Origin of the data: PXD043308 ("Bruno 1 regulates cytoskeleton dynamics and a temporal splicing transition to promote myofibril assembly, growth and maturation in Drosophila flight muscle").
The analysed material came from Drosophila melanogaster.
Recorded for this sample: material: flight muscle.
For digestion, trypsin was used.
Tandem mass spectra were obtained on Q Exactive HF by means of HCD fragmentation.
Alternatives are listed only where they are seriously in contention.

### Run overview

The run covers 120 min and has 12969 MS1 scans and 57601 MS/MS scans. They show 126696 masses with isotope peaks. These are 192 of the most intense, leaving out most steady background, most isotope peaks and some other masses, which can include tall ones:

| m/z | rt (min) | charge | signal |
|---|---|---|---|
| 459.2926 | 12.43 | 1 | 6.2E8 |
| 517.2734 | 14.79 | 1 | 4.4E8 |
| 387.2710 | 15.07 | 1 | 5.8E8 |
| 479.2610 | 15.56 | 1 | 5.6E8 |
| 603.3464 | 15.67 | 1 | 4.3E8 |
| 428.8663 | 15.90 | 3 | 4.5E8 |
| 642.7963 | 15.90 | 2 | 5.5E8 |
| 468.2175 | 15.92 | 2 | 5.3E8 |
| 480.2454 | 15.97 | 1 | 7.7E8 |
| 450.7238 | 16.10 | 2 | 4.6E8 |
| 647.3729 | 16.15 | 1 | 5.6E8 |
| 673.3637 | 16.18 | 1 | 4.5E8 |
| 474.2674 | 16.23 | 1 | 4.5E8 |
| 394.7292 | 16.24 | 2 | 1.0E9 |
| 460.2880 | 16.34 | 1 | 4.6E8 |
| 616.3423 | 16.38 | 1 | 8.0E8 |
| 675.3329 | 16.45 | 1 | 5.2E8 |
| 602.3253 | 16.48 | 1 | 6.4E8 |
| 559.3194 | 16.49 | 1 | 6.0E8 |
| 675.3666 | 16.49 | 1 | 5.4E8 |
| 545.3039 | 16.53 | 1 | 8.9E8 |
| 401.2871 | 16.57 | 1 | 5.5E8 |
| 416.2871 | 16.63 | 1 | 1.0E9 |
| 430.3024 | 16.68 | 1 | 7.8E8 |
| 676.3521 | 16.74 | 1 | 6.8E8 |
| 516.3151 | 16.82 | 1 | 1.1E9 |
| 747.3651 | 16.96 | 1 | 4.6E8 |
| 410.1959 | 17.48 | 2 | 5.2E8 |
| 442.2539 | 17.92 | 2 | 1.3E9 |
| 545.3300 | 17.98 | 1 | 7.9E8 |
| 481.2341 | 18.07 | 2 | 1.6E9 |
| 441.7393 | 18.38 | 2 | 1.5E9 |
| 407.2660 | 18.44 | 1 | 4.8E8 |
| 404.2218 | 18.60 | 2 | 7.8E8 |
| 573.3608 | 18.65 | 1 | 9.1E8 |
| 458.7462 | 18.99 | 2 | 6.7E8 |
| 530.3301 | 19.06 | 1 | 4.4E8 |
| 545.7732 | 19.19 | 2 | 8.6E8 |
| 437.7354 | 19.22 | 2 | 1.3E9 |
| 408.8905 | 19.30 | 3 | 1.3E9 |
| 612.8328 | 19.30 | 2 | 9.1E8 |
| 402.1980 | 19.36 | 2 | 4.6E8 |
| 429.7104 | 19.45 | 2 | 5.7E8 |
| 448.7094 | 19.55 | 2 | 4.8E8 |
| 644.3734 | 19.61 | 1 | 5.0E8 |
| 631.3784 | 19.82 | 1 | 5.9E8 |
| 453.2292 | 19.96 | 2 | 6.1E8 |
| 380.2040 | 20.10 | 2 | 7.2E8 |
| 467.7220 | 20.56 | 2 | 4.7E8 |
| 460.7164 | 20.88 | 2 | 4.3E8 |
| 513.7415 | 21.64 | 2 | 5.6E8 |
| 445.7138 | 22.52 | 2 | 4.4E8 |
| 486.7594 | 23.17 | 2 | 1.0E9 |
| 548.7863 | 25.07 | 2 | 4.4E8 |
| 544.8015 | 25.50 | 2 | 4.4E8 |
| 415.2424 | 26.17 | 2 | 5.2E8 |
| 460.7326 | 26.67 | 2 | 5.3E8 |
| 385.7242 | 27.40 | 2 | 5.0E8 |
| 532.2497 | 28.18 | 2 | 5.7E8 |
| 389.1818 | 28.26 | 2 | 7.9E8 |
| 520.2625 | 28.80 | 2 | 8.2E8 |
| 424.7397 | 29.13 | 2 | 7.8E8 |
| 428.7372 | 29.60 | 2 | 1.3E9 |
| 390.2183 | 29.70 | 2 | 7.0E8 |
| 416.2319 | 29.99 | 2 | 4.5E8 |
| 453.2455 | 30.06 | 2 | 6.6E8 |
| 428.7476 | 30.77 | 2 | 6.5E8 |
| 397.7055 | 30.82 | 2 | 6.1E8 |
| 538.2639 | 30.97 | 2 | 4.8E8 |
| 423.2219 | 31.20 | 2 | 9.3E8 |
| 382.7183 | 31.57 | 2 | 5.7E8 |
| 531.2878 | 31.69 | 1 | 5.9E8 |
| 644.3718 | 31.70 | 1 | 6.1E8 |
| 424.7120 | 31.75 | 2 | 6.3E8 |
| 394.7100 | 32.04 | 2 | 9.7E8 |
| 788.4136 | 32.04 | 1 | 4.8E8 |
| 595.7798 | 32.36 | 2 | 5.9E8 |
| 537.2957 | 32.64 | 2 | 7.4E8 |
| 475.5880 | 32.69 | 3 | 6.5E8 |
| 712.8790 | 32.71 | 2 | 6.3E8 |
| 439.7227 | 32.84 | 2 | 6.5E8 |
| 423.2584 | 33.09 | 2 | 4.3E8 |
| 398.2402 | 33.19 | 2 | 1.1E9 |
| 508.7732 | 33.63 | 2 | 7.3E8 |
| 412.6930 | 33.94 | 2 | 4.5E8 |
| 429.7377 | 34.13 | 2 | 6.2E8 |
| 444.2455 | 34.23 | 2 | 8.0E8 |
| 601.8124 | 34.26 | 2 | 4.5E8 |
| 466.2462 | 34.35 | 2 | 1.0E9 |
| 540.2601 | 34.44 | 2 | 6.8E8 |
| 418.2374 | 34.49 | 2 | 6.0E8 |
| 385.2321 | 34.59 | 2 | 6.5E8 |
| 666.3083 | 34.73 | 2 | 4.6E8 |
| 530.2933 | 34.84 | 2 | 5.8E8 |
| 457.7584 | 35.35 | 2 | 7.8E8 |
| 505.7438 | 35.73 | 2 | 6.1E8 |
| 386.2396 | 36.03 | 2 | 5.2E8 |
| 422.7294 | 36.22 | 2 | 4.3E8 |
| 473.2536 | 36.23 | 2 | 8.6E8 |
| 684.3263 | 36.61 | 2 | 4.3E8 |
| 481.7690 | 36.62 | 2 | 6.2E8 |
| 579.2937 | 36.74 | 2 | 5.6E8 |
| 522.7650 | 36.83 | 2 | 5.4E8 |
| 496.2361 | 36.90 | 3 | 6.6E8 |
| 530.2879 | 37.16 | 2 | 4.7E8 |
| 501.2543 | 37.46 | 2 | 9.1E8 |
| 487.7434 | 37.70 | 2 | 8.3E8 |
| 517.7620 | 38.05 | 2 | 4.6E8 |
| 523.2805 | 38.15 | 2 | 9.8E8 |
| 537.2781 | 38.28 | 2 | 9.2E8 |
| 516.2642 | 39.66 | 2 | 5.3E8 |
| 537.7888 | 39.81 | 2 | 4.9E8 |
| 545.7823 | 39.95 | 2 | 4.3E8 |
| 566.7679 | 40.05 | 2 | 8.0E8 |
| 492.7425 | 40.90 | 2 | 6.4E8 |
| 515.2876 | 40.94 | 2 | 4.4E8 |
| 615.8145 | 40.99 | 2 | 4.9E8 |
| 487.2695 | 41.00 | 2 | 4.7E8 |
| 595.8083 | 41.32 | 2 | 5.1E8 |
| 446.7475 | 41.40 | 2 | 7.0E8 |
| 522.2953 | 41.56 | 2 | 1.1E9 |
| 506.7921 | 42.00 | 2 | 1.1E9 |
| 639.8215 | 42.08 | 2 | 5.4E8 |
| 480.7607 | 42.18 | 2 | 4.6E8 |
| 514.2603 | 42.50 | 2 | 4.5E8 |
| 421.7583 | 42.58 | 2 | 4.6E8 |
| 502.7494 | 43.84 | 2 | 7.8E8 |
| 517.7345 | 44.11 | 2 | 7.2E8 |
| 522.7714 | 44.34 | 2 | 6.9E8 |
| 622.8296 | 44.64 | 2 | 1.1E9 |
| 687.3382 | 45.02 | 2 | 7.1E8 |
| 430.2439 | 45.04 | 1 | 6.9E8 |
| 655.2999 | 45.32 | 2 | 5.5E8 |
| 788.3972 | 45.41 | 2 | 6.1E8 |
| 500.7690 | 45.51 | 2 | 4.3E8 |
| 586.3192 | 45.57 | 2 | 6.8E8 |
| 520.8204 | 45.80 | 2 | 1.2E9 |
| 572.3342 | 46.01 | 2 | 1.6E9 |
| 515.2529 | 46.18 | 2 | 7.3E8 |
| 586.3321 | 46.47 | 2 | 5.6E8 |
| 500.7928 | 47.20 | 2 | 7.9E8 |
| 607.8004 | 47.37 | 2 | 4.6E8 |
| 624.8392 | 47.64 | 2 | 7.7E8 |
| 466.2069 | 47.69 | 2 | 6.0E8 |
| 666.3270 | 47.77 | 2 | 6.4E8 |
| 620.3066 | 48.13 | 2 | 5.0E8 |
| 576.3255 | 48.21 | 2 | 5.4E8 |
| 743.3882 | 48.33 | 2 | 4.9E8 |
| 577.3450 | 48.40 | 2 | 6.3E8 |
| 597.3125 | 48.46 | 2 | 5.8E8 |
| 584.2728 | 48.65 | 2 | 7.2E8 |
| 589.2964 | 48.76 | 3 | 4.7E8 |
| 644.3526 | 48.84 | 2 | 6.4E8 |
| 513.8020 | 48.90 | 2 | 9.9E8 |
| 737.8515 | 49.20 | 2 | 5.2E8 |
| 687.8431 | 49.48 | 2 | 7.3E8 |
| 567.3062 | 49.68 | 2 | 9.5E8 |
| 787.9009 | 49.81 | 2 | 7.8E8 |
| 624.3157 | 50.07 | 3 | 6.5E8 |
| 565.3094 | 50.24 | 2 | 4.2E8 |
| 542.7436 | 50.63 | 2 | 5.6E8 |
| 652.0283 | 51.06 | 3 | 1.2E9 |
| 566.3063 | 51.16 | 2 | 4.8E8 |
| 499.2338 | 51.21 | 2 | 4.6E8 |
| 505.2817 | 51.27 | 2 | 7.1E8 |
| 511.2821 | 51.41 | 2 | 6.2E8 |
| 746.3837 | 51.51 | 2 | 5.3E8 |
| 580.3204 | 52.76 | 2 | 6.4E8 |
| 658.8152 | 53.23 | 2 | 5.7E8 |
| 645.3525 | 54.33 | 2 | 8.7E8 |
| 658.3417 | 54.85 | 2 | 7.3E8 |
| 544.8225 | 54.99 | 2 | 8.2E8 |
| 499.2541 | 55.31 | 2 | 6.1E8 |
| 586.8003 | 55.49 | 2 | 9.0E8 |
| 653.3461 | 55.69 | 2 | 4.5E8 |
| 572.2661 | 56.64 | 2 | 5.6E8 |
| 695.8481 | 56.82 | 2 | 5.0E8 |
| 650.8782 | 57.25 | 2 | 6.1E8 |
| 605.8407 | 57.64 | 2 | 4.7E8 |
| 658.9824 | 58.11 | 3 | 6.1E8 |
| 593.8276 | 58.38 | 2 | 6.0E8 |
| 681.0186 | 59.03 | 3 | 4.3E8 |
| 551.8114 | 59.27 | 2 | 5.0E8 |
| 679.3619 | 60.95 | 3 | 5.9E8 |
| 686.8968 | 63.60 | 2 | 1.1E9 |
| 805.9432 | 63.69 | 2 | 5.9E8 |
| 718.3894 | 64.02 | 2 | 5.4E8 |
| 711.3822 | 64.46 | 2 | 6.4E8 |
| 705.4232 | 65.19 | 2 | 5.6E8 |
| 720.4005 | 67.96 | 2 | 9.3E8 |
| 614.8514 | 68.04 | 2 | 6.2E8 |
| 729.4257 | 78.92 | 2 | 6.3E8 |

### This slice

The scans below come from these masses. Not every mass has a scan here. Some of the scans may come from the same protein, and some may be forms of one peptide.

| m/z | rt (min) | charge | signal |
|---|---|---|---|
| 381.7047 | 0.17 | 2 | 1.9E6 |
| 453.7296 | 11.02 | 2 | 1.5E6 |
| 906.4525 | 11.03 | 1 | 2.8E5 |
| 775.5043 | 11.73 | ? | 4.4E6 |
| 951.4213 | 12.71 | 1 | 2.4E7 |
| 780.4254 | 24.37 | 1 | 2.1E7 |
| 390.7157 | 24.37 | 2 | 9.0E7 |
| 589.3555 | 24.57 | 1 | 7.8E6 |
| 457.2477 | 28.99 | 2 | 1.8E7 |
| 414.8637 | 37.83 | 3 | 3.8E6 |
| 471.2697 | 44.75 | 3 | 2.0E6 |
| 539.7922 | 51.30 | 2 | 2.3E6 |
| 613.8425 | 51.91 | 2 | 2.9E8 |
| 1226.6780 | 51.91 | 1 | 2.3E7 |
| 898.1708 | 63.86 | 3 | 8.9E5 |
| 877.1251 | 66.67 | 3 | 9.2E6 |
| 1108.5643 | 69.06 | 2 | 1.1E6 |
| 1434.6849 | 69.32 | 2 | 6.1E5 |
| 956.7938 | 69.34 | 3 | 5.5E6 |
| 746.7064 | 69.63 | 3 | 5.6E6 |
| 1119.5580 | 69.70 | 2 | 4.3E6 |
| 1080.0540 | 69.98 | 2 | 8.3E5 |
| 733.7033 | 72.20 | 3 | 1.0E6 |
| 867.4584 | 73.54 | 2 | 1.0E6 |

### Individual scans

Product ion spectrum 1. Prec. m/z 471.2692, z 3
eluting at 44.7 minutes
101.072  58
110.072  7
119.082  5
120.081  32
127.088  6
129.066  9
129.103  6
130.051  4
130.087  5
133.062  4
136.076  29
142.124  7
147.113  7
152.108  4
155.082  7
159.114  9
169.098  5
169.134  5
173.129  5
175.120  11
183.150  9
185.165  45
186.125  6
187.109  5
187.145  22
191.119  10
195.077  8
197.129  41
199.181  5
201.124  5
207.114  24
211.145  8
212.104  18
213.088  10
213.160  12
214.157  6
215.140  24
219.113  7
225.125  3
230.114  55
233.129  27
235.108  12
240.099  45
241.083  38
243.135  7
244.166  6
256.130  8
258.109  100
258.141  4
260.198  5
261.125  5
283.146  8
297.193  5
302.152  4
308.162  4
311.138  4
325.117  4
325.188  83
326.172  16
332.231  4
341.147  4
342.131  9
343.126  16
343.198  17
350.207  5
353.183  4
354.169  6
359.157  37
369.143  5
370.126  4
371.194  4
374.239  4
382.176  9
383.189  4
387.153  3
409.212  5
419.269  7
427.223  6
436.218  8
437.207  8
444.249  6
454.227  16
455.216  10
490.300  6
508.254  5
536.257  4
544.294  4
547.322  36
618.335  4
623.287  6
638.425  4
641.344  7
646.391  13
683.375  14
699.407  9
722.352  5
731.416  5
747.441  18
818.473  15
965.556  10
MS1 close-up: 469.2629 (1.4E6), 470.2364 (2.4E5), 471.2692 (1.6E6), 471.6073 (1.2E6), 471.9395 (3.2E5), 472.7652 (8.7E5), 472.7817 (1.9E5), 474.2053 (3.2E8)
Best hit: VIAYFATVGASK[Carbamidomethyl]K (confidence 0.75)
Peak labels:
| m/z | ion |
|---|---|
| 120.081 | Imm-F |
| 129.103 | y1-H2O |
| 130.087 | y1-NH3 |
| 136.076 | Imm-Y |
| 147.113 | y1 |
| 185.165 | a2 |
| 213.160 | b2 |
| 332.231 | y2 |
| 419.269 | y3 |
| 490.300 | y4 |
| 547.322 | y5 |
| 646.391 | y6 |
| 747.441 | y7 |
| 818.473 | y8 |
| 965.556 | y9 |

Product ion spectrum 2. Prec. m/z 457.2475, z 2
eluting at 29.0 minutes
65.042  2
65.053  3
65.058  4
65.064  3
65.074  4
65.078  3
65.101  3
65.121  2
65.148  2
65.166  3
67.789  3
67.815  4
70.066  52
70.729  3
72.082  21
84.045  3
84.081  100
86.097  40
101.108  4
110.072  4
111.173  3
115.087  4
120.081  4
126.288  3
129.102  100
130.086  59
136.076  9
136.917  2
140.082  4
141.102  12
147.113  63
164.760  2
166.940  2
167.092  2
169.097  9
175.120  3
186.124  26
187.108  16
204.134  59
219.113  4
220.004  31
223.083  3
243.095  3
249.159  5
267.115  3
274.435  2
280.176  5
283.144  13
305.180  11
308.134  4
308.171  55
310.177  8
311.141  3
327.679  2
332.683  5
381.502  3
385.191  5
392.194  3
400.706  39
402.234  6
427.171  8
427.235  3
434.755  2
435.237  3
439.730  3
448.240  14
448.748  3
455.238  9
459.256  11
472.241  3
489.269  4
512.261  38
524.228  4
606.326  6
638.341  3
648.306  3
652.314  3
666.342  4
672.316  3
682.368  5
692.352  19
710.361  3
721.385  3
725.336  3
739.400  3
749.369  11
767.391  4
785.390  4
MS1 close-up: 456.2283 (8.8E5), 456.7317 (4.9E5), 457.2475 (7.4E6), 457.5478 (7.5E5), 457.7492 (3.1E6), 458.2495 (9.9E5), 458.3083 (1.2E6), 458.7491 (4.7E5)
Best hit: IH[Carbamidomethyl]FGPTGK (confidence 0.75)
Peak labels:
| m/z | ion |
|---|---|
| 70.066 | Imm-P |
| 84.081 | Imm-K-NH3 |
| 86.097 | Imm-L/I |
| 101.108 | Imm-K |
| 110.072 | Imm-H |
| 120.081 | Imm-F |
| 129.102 | y1-H2O |
| 130.086 | y1-NH3 |
| 147.113 | y1 |
| 186.124 | y2-H2O |
| 187.108 | y2-NH3 |
| 204.134 | y2 |
| 280.176 | a2 |
| 305.180 | y3 |
| 308.171 | b2 |
| 392.194 | y7-NH3++ |
| 400.706 | y7++ |
| 402.234 | y4 |
| 448.240 | p-H2O++ |
| 455.238 | b3 |
| 459.256 | y5 |
| 512.261 | b4 |
| 606.326 | y6 |
| 682.368 | a6 |
| 692.352 | b6-H2O |
| 710.361 | b6 |
| 749.369 | b7-H2O |

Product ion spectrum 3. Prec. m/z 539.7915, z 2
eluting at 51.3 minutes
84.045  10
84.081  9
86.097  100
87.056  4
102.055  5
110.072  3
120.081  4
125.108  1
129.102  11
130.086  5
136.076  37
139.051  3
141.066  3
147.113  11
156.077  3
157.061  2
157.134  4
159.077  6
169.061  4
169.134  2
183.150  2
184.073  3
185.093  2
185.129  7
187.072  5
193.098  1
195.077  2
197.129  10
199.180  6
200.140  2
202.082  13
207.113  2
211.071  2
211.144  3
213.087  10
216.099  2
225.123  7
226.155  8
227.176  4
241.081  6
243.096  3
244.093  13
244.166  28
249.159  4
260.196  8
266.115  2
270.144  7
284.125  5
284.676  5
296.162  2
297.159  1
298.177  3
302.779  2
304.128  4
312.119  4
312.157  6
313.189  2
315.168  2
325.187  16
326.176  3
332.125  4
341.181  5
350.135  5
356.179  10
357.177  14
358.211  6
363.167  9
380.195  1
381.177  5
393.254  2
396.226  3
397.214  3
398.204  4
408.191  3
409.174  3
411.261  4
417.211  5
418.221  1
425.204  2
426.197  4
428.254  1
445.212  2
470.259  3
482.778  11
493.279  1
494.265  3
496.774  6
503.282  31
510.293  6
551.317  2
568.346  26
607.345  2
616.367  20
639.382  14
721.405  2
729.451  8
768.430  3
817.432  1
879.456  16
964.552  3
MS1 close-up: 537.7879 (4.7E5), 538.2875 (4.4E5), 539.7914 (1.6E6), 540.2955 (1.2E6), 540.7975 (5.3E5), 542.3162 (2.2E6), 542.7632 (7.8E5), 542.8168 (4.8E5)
Best hit: EGYLLGE[Carbamidomethyl]IK (confidence 0.75)
Peak labels:
| m/z | ion |
|---|---|
| 84.045 | Imm-E-H2O |
| 84.081 | Imm-K-NH3 |
| 86.097 | Imm-L/I |
| 102.055 | a1 |
| 129.102 | y1-H2O |
| 130.086 | y1-NH3 |
| 136.076 | Imm-Y |
| 147.113 | y1 |
| 159.077 | a2 |
| 169.061 | b2-H2O |
| 187.072 | b2 |
| 260.196 | y2 |
| 332.125 | b3-H2O |
| 350.135 | b3 |
| 357.177 | internal LGE[Carbamidomethyl] |
| 428.254 | y3-H2O |
| 445.212 | b4-H2O |
| 470.259 | internal LLGE[Carbamidomethyl] |
| 503.282 | y4 |
| 616.367 | y5 |
| 729.451 | y6 |

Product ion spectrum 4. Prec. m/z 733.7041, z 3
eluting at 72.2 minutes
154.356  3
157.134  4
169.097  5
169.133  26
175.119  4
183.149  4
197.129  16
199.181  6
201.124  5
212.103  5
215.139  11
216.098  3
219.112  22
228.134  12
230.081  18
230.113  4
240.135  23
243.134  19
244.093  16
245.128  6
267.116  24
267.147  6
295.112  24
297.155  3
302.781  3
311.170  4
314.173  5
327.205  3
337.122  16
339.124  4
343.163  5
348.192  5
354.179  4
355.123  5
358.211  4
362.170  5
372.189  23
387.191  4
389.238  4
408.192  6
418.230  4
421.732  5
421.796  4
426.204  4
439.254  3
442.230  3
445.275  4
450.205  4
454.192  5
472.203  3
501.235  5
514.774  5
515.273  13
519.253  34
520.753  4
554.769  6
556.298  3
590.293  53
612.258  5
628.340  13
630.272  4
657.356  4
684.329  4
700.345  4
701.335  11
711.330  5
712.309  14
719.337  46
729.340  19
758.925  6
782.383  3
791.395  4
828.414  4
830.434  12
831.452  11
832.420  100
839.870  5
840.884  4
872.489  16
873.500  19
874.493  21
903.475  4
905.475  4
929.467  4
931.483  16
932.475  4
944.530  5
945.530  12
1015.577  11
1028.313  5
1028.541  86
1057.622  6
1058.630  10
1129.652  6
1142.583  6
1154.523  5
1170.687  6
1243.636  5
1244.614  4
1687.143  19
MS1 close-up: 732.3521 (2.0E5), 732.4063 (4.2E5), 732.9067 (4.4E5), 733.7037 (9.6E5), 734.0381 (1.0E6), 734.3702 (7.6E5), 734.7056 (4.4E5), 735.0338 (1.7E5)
Best hit: GSLEDQVVQTNPVLEAFGN[Ammonia-loss]AK (confidence 0.65)
Peak labels:
| m/z | ion |
|---|---|
| 169.133 | internal PV-CO |
| 197.129 | internal PV |
| 201.124 | y2-NH3 |
| 212.103 | internal NP |
| 215.139 | internal LE-CO |
| 216.098 | internal TN |
| 219.112 | internal AF |
| 228.134 | internal QV |
| 230.113 | internal QT |
| 240.135 | b3-H2O |
| 243.134 | internal LE |
| 244.093 | internal DQ |
| 297.155 | y3-H2O |
| 311.170 | internal NPV |
| 314.173 | internal LEA |
| 327.205 | internal QVV |
| 343.163 | internal DQV |
| 354.179 | y4-H2O |
| 372.189 | y4 |
| 387.191 | b4 |
| 439.254 | internal PVLE |
| 442.230 | internal DQVV |
| 472.203 | internal EDQV |
| 514.774 | y10++ |
| 519.253 | y5 |
| 590.293 | y6 |
| 612.258 | b6-H2O |
| 630.272 | b6 |
| 657.356 | internal PVLEAF |
| 701.335 | y7-H2O |
| 711.330 | b7-H2O |
| 712.309 | b7-NH3 |
| 719.337 | y7 |
| 729.340 | b7 |
| 828.414 | b8 |
| 832.420 | y8 |
| 931.483 | y9 |
| 1028.541 | y10 |
| 1142.583 | y11 |
| 1154.523 | b11-NH3 |
| 1243.636 | y12 |

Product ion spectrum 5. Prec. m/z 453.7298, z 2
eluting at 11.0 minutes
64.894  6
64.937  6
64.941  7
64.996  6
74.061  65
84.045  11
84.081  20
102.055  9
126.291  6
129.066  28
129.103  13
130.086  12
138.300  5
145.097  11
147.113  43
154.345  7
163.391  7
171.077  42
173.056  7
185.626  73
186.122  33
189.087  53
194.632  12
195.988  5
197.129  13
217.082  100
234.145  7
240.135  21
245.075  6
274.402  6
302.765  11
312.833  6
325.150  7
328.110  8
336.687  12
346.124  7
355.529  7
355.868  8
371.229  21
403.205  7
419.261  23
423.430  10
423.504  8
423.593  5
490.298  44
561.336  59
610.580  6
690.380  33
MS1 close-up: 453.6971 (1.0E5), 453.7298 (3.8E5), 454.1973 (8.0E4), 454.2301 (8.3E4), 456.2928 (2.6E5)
Best hit: TDEAAK[Carbamidomethyl]SK (confidence 0.90)
Peak labels:
| m/z | ion |
|---|---|
| 74.061 | a1 |
| 84.045 | Imm-E-H2O |
| 84.081 | Imm-K-NH3 |
| 102.055 | Imm-E |
| 129.103 | y1-H2O |
| 130.086 | y1-NH3 |
| 147.113 | y1 |
| 189.087 | a2 |
| 217.082 | b2 |
| 234.145 | y2 |
| 245.075 | internal DE |
| 328.110 | b3-H2O |
| 336.687 | y6-H2O++ |
| 346.124 | b3 |
| 403.205 | y7++ |
| 419.261 | y3 |
| 490.298 | y4 |
| 561.336 | y5 |
| 690.380 | y6 |

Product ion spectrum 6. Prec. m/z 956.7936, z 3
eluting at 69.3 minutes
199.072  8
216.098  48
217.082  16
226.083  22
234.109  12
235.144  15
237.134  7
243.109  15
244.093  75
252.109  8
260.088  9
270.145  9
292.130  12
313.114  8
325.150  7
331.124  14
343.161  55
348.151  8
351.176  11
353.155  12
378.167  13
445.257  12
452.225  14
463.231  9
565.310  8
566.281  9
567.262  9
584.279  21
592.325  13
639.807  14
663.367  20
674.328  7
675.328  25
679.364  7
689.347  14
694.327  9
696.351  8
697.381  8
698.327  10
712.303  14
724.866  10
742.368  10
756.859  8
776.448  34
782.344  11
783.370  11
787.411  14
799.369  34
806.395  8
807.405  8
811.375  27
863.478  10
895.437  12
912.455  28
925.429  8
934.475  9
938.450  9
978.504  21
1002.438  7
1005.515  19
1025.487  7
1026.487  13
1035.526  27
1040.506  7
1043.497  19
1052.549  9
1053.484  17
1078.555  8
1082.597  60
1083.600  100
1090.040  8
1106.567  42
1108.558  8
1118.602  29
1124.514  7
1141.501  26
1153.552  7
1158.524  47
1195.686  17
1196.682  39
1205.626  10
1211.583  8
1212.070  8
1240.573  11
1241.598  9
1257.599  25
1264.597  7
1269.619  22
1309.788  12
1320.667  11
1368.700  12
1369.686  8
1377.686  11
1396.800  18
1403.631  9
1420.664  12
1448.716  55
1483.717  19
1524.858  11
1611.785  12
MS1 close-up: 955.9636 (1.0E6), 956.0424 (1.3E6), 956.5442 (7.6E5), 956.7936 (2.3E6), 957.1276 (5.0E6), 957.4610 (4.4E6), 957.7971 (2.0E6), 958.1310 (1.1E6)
Best hit: NEVPPHIFAISDGAYVDMLTNHVNQS (confidence 0.99)
Peak labels:
| m/z | ion |
|---|---|
| 216.098 | a2 |
| 217.082 | y2-NH3 |
| 226.083 | b2-H2O |
| 234.109 | y2 |
| 237.134 | internal HV |
| 243.109 | internal NQ |
| 244.093 | b2 |
| 252.109 | internal NH |
| 260.088 | internal SDG |
| 292.130 | internal GAY |
| 325.150 | b3-H2O |
| 331.124 | y3-NH3 |
| 343.161 | b3 |
| 348.151 | y3 |
| 351.176 | internal NHV |
| 353.155 | internal TNH |
| 378.167 | internal YVD |
| 445.257 | internal PPHI |
| 452.225 | internal TNHV |
| 567.262 | y5-NH3 |
| 584.279 | y5 |
| 592.325 | internal PPHIF |
| 663.367 | internal PPHIFA |
| 674.328 | b6 |
| 689.347 | b13++ |
| 698.327 | y6 |
| 724.866 | b14++ |
| 782.344 | y7-NH3 |
| 787.411 | b7 |
| 799.369 | y7 |
| 806.395 | b15++ |
| 895.437 | y8-NH3 |
| 912.455 | y8 |
| 934.475 | b8 |
| 1005.515 | b9 |
| 1025.487 | y9-H2O |
| 1043.497 | y9 |
| 1118.602 | b10 |
| 1141.501 | y10-NH3 |
| 1158.524 | y10 |
| 1205.626 | b11 |
| 1211.583 | b22++ |
| 1240.573 | y11-NH3 |
| 1257.599 | y11 |
| 1320.667 | b12 |
| 1377.686 | b13 |
| 1403.631 | y12-NH3 |
| 1420.664 | y12 |
| 1448.716 | b14 |
| 1611.785 | b15 |

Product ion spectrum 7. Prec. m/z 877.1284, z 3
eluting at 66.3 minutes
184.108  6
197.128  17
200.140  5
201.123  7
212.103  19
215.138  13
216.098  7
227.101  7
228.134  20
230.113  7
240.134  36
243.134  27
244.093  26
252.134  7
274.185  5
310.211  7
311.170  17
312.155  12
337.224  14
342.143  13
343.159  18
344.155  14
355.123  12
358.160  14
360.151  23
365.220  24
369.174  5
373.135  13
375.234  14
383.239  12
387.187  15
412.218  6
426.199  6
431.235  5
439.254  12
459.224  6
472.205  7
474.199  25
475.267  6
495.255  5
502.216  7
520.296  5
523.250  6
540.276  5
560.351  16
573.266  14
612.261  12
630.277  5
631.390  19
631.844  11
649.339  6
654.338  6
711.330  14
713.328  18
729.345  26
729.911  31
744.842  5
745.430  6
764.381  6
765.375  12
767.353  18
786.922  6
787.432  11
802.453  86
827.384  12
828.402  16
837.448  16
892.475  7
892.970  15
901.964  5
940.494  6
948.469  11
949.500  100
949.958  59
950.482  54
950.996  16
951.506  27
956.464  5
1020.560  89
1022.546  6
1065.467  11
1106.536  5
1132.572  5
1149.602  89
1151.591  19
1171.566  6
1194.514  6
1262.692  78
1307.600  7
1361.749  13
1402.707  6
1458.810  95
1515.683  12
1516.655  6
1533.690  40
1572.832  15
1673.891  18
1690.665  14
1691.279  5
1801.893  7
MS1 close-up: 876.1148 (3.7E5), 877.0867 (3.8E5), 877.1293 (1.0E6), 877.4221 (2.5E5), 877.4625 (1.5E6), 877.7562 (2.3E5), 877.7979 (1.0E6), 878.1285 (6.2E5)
Best hit: GSLEDQVVQTNPVLEAFGNAK[Carbamidomethyl]TVR (confidence 0.90)
Peak labels:
| m/z | ion |
|---|---|
| 184.108 | internal NP-CO |
| 197.128 | internal PV |
| 200.140 | internal QV-CO |
| 201.123 | internal SL |
| 212.103 | internal NP |
| 215.138 | internal LE-CO |
| 216.098 | internal TN |
| 228.134 | internal QV |
| 230.113 | internal QT |
| 240.134 | b3-H2O |
| 243.134 | internal LE |
| 244.093 | internal DQ |
| 274.185 | y2 |
| 310.211 | internal PVL |
| 311.170 | internal NPV |
| 343.159 | internal DQV |
| 344.155 | internal QTN |
| 355.123 | internal EDQ-H2O |
| 358.160 | internal LED |
| 369.174 | b4-H2O |
| 373.135 | internal EDQ |
| 375.234 | y3 |
| 387.187 | b4 |
| 412.218 | internal TNPV |
| 439.254 | internal PVLE |
| 472.205 | internal EDQV |
| 475.267 | y8++ |
| 502.216 | b5 |
| 560.351 | y4 |
| 612.261 | b6-H2O |
| 630.277 | b6 |
| 631.390 | y5 |
| 631.844 | y11++ |
| 711.330 | b7-H2O |
| 729.345 | b7 |
| 729.911 | y13++ |
| 745.430 | y6 |
| 786.922 | y14++ |
| 802.453 | y7 |
| 828.402 | b8 |
| 837.448 | y15++ |
| 892.475 | y16-H2O++ |
| 892.970 | y16-NH3++ |
| 956.464 | b9 |
| 1020.560 | y9 |
| 1132.572 | y10-NH3 |
| 1149.602 | y10 |
| 1171.566 | b11 |
| 1262.692 | y11 |
| 1361.749 | y12 |
| 1458.810 | y13 |
| 1572.832 | y14 |
| 1673.891 | y15 |

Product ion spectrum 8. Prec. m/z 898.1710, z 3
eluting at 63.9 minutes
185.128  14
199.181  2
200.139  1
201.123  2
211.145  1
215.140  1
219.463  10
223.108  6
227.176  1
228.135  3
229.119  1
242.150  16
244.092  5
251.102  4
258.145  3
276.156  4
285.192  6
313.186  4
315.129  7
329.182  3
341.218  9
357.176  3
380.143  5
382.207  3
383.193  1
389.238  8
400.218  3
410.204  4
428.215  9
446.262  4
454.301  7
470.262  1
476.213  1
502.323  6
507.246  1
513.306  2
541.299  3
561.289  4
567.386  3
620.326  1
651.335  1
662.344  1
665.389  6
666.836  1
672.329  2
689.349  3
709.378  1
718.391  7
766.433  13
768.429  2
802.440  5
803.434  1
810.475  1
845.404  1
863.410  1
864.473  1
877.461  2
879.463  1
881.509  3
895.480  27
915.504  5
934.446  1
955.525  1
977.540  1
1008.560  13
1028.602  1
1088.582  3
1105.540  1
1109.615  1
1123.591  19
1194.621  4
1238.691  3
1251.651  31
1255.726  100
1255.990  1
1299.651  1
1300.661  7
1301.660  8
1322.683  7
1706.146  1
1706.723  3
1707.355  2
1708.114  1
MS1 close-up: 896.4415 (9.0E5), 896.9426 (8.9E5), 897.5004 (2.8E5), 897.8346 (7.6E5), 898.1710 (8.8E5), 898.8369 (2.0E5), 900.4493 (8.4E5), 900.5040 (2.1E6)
Best hit: FIRIHFGPTGKLAGADIETYLLEK with an M+3 precursor (confidence 0.99)
Peak labels:
| m/z | ion |
|---|---|
| 242.150 | internal LAG |
| 244.092 | internal GAD |
| 258.145 | y2-H2O |
| 276.156 | y2 |
| 313.186 | internal LAGA |
| 315.129 | internal AGAD |
| 357.176 | internal GADI |
| 389.238 | y3 |
| 502.323 | y4 |
| 507.246 | internal IETY |
| 665.389 | y5 |
| 709.378 | y13-H2O++ |
| 718.391 | y13++ |
| 766.433 | y6 |
| 802.440 | y15-NH3++ |
| 877.461 | y7-H2O |
| 895.480 | y7 |
| 1008.560 | y8 |
| 1123.591 | y9 |
| 1194.621 | y10 |
| 1251.651 | y11 |
| 1322.683 | y12 |

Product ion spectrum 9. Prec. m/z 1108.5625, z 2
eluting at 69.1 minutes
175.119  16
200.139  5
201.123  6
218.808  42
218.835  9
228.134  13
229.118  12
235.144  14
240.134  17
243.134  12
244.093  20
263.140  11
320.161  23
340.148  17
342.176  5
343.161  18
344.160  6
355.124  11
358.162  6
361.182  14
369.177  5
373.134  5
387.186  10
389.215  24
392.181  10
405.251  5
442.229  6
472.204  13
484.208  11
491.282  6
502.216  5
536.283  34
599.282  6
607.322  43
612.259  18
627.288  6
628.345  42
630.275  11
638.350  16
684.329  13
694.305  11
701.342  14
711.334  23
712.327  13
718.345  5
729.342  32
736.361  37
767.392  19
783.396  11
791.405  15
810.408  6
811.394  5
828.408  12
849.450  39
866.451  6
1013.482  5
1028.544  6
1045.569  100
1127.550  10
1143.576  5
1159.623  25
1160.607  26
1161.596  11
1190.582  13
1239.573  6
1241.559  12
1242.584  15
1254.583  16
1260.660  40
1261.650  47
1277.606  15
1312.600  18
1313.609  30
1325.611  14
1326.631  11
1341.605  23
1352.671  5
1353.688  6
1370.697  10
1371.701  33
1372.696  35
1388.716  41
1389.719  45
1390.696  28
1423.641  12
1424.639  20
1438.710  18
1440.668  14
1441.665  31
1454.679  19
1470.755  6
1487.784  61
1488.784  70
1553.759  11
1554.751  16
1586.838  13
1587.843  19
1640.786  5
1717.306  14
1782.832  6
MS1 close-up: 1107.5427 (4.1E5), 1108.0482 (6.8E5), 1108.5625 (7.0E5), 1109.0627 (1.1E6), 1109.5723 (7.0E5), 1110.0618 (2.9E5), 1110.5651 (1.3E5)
Against scan 7, this peptide measures about 413.25 Da lighter. Shared peaks include scan 7's b4, b5, b6, b7 and b8. Shifted by that mass: that scan's y10 to 736.361 (y7 here), y11 to 849.450 (y8 here), y13 to 1045.569 (y10 here), y15 to 1260.660 (y12 here).
Best hit: GSLEDQVVQTNPVLEAFGNAK (confidence 0.99)
Peak labels:
| m/z | ion |
|---|---|
| 200.139 | y2-H2O |
| 201.123 | y2-NH3 |
| 240.134 | b3-H2O |
| 340.148 | internal LED-H2O |
| 343.161 | internal DQV |
| 344.160 | internal QTN |
| 355.124 | internal EDQ-H2O |
| 358.162 | internal LED |
| 369.177 | b4-H2O |
| 373.134 | internal EDQ |
| 387.186 | b4 |
| 389.215 | y4 |
| 442.229 | internal DQVV |
| 472.204 | internal EDQV |
| 484.208 | b5-H2O |
| 502.216 | b5 |
| 536.283 | y5 |
| 607.322 | y6 |
| 612.259 | b6-H2O |
| 630.275 | b6 |
| 701.342 | a7 |
| 711.334 | b7-H2O |
| 712.327 | b7-NH3 |
| 718.345 | y7-H2O |
| 729.342 | b7 |
| 736.361 | y7 |
| 810.408 | b8-H2O |
| 811.394 | b8-NH3 |
| 828.408 | b8 |
| 849.450 | y8 |
| 1028.544 | y10-NH3 |
| 1045.569 | y10 |
| 1159.623 | y11 |
| 1260.660 | y12 |
| 1370.697 | y13-H2O |
| 1371.701 | y13-NH3 |
| 1372.696 | y13-NH3 iso1 |
| 1388.716 | y13 |
| 1389.719 | y13 iso1 |
| 1470.755 | y14-NH3 |
| 1487.784 | y14 |
| 1488.784 | y14 iso1 |
| 1586.838 | y15 |
| 1587.843 | y15 iso1 |
Likely co-fragmented peptide: DLYANSVLSGGTTM[Oxidation]YPGIADR/2 at m/z 1109.04, with y1 175.119, b2 229.118, y3 361.182, b3 392.181, y6 628.345, y7 791.405, y12 1254.583, y13 1341.605, y15 1553.759

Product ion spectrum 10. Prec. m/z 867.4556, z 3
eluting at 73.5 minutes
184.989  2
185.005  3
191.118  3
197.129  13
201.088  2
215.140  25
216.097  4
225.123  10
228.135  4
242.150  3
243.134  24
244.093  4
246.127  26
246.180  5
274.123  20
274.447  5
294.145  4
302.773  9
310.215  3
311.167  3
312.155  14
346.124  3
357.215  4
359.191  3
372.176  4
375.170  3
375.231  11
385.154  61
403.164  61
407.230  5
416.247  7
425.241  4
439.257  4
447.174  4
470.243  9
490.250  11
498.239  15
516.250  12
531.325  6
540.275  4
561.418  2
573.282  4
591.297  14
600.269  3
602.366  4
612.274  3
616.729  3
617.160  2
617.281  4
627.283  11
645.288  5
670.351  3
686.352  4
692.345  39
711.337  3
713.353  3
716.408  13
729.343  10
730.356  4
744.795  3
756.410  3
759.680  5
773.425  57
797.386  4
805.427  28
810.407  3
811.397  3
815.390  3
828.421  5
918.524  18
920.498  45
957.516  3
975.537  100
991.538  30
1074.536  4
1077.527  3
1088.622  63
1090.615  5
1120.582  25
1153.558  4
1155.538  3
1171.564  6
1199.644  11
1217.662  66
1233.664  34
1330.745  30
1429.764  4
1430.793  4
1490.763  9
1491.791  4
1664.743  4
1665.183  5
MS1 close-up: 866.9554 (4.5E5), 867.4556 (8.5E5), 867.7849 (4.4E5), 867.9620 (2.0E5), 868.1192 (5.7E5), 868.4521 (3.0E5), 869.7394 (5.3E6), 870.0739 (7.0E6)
Relative to scan 7, this peptide measures about 29.02 Da lighter. The peaks in common include scan 7's b7, b8, b11 and y3. Moved by the same mass: that scan's y4 to 531.325, y5 to 602.366, y6 to 716.408, y7 to 773.425, y9 to 991.538.
Best hit: GSLEDQVVQTNPVLEAFGNAK[Formyl]TVR (confidence 0.90)
Peak labels:
| m/z | ion |
|---|---|
| 310.215 | internal PVL |
| 357.215 | internal K[Formyl]TV |
| 375.231 | y3 |
| 439.257 | internal PVLE |
| 531.325 | y4 |
| 602.366 | y5 |
| 612.274 | b6-H2O |
| 711.337 | b7-H2O |
| 716.408 | y6 |
| 729.343 | b7 |
| 756.410 | y7-NH3 |
| 773.425 | y7 |
| 810.407 | b8-H2O |
| 811.397 | b8-NH3 |
| 828.421 | b8 |
| 920.498 | y8 |
| 991.538 | y9 |
| 1120.582 | y10 |
| 1153.558 | b11-H2O |
| 1171.564 | b11 |
| 1233.664 | y11 |

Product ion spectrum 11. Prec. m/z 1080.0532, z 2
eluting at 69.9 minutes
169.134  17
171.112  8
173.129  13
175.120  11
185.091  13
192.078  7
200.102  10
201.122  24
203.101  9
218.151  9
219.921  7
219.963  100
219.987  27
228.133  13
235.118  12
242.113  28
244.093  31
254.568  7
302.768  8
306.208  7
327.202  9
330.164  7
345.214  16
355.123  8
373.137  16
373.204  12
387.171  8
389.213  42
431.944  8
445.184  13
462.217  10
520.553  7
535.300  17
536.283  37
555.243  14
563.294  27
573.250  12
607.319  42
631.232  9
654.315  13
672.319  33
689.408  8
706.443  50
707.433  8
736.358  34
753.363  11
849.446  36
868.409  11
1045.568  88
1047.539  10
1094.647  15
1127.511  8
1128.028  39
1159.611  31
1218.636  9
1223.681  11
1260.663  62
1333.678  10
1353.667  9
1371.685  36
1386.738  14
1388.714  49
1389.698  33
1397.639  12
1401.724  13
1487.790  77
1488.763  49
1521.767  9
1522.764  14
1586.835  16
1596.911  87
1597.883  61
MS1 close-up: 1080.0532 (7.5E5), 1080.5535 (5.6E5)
Relative to scan 9, this peptide measures about 57.02 Da lighter. The peaks in common include scan 9's y7, y8, y10, y11, y12, y13, y14 and y15. Shifted by that mass: that scan's b4 to 330.164 (b3 here), b6 to 573.250 (b5 here), b7 to 672.319 (b6 here).
Best hit: SLEDQVVQTNPVLEAFGNAK (confidence 0.99)
Peak labels:
| m/z | ion |
|---|---|
| 173.129 | a2 |
| 201.122 | b2 |
| 218.151 | y2 |
| 228.133 | internal QV |
| 244.093 | internal DQ |
| 327.202 | internal QVV |
| 330.164 | b3 |
| 355.123 | internal EDQ-H2O |
| 373.137 | internal EDQ |
| 389.213 | y4 |
| 536.283 | y5 |
| 555.243 | b5-H2O |
| 573.250 | b5 |
| 607.319 | y6 |
| 654.315 | b6-H2O |
| 672.319 | b6 |
| 736.358 | y7 |
| 849.446 | y8 |
| 1045.568 | y10 |
| 1159.611 | y11 |
| 1260.663 | y12 |
| 1371.685 | y13-NH3 |
| 1388.714 | y13 |
| 1487.790 | y14 |
| 1586.835 | y15 |

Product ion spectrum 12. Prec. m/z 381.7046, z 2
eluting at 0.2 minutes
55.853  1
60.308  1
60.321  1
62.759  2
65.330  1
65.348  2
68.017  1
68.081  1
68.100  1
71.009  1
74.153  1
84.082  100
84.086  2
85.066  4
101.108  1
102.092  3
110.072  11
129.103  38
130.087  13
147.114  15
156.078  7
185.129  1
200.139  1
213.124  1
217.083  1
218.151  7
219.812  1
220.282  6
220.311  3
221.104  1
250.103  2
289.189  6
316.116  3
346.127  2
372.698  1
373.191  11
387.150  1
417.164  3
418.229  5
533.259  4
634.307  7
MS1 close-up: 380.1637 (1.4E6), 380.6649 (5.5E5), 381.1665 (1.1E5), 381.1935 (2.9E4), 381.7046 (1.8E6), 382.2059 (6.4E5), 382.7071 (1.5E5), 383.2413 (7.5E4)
Best hit: KTDEAAK (confidence 0.99)
Peak labels:
| m/z | ion |
|---|---|
| 84.082 | Imm-K-NH3 |
| 101.108 | a1 |
| 129.103 | y1-H2O |
| 130.087 | y1-NH3 |
| 147.114 | y1 |
| 200.139 | y2-H2O |
| 213.124 | b2-NH3 |
| 218.151 | y2 |
| 289.189 | y3 |
| 316.116 | internal DEA |
| 346.127 | internal TDE |
| 372.698 | p-H2O++ |
| 373.191 | p-NH3++ |
| 387.150 | internal DEAA |
| 417.164 | internal TDEA |
| 418.229 | y4 |
| 533.259 | y5 |
| 634.307 | y6 |

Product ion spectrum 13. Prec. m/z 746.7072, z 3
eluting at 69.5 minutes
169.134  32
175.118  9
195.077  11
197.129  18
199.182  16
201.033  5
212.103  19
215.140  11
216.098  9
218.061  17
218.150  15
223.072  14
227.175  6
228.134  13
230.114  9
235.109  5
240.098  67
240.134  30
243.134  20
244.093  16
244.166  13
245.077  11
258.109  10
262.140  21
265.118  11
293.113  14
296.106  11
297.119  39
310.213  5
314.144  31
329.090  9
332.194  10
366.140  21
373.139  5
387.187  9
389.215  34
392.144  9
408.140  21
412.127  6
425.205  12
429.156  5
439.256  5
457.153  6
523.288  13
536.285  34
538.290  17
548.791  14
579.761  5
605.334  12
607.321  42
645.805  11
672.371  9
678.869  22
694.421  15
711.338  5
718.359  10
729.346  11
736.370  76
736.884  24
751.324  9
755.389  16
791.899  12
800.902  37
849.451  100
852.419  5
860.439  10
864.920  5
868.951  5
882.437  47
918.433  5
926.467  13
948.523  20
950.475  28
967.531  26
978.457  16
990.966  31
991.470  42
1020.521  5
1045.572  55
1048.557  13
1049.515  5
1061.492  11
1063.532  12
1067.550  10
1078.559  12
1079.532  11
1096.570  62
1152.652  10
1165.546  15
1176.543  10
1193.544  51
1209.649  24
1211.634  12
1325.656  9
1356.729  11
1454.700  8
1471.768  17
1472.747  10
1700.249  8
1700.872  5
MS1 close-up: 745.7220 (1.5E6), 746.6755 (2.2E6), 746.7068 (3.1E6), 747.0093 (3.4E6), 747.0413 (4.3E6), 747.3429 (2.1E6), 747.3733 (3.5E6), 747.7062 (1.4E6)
Best hit: no confident match

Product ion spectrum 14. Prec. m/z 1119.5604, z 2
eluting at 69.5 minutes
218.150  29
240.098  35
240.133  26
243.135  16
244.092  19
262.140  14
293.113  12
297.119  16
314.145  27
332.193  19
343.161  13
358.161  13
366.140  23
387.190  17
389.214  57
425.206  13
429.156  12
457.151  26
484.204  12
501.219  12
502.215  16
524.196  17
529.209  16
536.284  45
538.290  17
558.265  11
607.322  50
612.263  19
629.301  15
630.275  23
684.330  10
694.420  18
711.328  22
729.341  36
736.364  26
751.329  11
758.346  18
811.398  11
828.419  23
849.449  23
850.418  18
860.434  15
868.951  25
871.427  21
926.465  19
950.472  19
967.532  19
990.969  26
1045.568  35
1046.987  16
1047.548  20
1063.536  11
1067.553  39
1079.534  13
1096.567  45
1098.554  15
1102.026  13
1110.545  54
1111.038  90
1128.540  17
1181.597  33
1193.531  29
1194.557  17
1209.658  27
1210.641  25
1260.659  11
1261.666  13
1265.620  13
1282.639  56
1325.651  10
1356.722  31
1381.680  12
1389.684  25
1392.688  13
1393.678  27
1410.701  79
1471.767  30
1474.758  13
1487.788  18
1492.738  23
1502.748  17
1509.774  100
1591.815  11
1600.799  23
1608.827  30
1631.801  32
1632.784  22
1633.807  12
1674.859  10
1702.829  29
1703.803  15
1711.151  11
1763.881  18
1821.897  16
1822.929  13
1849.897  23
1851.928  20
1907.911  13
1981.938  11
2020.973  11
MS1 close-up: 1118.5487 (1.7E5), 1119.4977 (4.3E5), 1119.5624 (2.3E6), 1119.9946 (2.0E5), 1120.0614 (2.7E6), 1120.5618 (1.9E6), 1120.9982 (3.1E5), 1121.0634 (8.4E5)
Best hit: no peptide assigned

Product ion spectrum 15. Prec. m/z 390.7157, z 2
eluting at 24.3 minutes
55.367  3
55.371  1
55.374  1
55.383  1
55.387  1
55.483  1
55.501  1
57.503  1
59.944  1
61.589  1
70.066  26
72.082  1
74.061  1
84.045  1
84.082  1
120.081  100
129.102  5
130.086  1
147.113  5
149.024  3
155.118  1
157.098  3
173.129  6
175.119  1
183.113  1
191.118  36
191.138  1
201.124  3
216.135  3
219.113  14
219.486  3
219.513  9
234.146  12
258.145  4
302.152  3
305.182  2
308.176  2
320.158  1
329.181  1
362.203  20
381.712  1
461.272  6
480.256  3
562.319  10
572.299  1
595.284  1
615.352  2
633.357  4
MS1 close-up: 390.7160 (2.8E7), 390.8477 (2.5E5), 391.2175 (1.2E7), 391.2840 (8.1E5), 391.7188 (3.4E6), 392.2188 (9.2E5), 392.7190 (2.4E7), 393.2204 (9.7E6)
Best hit: FATVGASK (confidence 0.99)
Peak labels:
| m/z | ion |
|---|---|
| 72.082 | Imm-V |
| 74.061 | Imm-T |
| 84.082 | Imm-K-NH3 |
| 120.081 | Imm-F |
| 129.102 | y1-H2O |
| 130.086 | y1-NH3 |
| 147.113 | y1 |
| 157.098 | internal VG |
| 173.129 | internal TV-CO |
| 183.113 | internal TV-H2O |
| 191.118 | a2 |
| 201.124 | internal TV |
| 216.135 | y2-H2O |
| 219.113 | b2 |
| 234.146 | y2 |
| 258.145 | internal TVG |
| 302.152 | b3-H2O |
| 305.182 | y3 |
| 308.176 | y7-H2O++ |
| 320.158 | b3 |
| 329.181 | internal ATVG |
| 362.203 | y4 |
| 381.712 | p-H2O++ |
| 461.272 | y5 |
| 562.319 | y6 |
| 615.352 | y7-H2O |
| 633.357 | y7 |

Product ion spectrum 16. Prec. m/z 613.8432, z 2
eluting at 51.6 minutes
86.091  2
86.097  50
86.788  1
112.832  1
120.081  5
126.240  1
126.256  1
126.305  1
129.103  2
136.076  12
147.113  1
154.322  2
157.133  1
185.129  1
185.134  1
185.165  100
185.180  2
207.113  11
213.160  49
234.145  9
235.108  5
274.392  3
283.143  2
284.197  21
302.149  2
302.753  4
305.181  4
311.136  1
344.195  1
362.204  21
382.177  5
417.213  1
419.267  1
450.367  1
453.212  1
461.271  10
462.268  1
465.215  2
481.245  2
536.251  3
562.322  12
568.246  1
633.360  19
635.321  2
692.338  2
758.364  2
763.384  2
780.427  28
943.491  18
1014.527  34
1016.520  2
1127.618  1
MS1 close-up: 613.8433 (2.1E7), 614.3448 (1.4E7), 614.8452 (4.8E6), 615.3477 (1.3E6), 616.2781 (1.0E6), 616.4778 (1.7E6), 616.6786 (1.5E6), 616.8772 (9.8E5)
Compared with scan 15, the neutral mass is about 446.25 Da heavier. Shared peaks include scan 15's y1, y2, y3, y4, y5, y6 and y7.
Best hit: VIAYFATVGASK (confidence 0.99)
Peak labels:
| m/z | ion |
|---|---|
| 86.097 | Imm-L/I |
| 120.081 | Imm-F |
| 129.103 | y1-H2O |
| 136.076 | Imm-Y |
| 147.113 | y1 |
| 157.133 | internal IA-CO |
| 185.129 | internal IA |
| 185.165 | a2 |
| 207.113 | internal AY-CO |
| 213.160 | b2 |
| 234.145 | y2 |
| 235.108 | internal AY |
| 284.197 | b3 |
| 305.181 | y3 |
| 344.195 | y4-H2O |
| 362.204 | y4 |
| 382.177 | internal AYF |
| 453.212 | internal AYFA |
| 461.271 | y5 |
| 562.322 | y6 |
| 633.360 | y7 |
| 780.427 | y8 |
| 943.491 | y9 |
| 1014.527 | y10 |
| 1127.618 | y11 |

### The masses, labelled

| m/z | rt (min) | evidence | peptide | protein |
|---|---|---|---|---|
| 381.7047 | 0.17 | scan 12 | KTDEAAK | Mhc |
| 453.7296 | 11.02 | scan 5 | TDEAAK[Carbamidomethyl]SK | Mhc |
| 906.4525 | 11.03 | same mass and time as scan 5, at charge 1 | TDEAAK[Carbamidomethyl]SK | Mhc |
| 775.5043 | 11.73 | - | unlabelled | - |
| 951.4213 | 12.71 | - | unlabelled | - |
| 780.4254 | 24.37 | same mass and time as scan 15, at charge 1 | FATVGASK | Mhc |
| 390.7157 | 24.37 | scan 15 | FATVGASK | Mhc |
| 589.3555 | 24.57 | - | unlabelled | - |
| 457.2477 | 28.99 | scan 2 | IH[Carbamidomethyl]FGPTGK (uncertain) | Mhc, if the peptide is right |
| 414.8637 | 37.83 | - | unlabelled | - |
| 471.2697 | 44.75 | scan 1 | VIAYFATVGASK[Carbamidomethyl]K (uncertain) | Mhc, if the peptide is right |
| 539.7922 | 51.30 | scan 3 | EGYLLGE[Carbamidomethyl]IK (uncertain) | Mhc, if the peptide is right |
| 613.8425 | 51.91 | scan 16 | VIAYFATVGASK | Mhc |
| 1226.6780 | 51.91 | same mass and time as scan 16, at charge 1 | VIAYFATVGASK | Mhc |
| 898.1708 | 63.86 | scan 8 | FIRIHFGPTGKLAGADIETYLLEK with an M+3 precursor | Mhc |
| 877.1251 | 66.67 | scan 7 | GSLEDQVVQTNPVLEAFGNAK[Carbamidomethyl]TVR | Mhc |
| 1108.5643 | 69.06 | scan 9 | GSLEDQVVQTNPVLEAFGNAK | Mhc |
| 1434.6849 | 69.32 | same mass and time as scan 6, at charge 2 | NEVPPHIFAISDGAYVDMLTNHVNQS | Mhc |
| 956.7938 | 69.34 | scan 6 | NEVPPHIFAISDGAYVDMLTNHVNQS | Mhc |
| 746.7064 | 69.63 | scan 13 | unlabelled | - |
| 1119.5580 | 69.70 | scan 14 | unlabelled | - |
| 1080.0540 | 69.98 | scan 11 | SLEDQVVQTNPVLEAFGNAK | Mhc |
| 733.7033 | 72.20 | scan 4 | GSLEDQVVQTNPVLEAFGN[Ammonia-loss]AK (uncertain) | Mhc, if the peptide is right |
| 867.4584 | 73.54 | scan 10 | GSLEDQVVQTNPVLEAFGNAK[Formyl]TVR | Mhc |

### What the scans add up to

- Scans 5, 6, 7, 8, 9, 10, 11, 12, 15 and 16: 9 peptides of Myosin heavy chain, muscle (Mhc, P05661). These scans cover residues 149-174, 192-236 and 246-269 of its 1962 residues. Scans 1, 2, 3 and 4 may belong here too.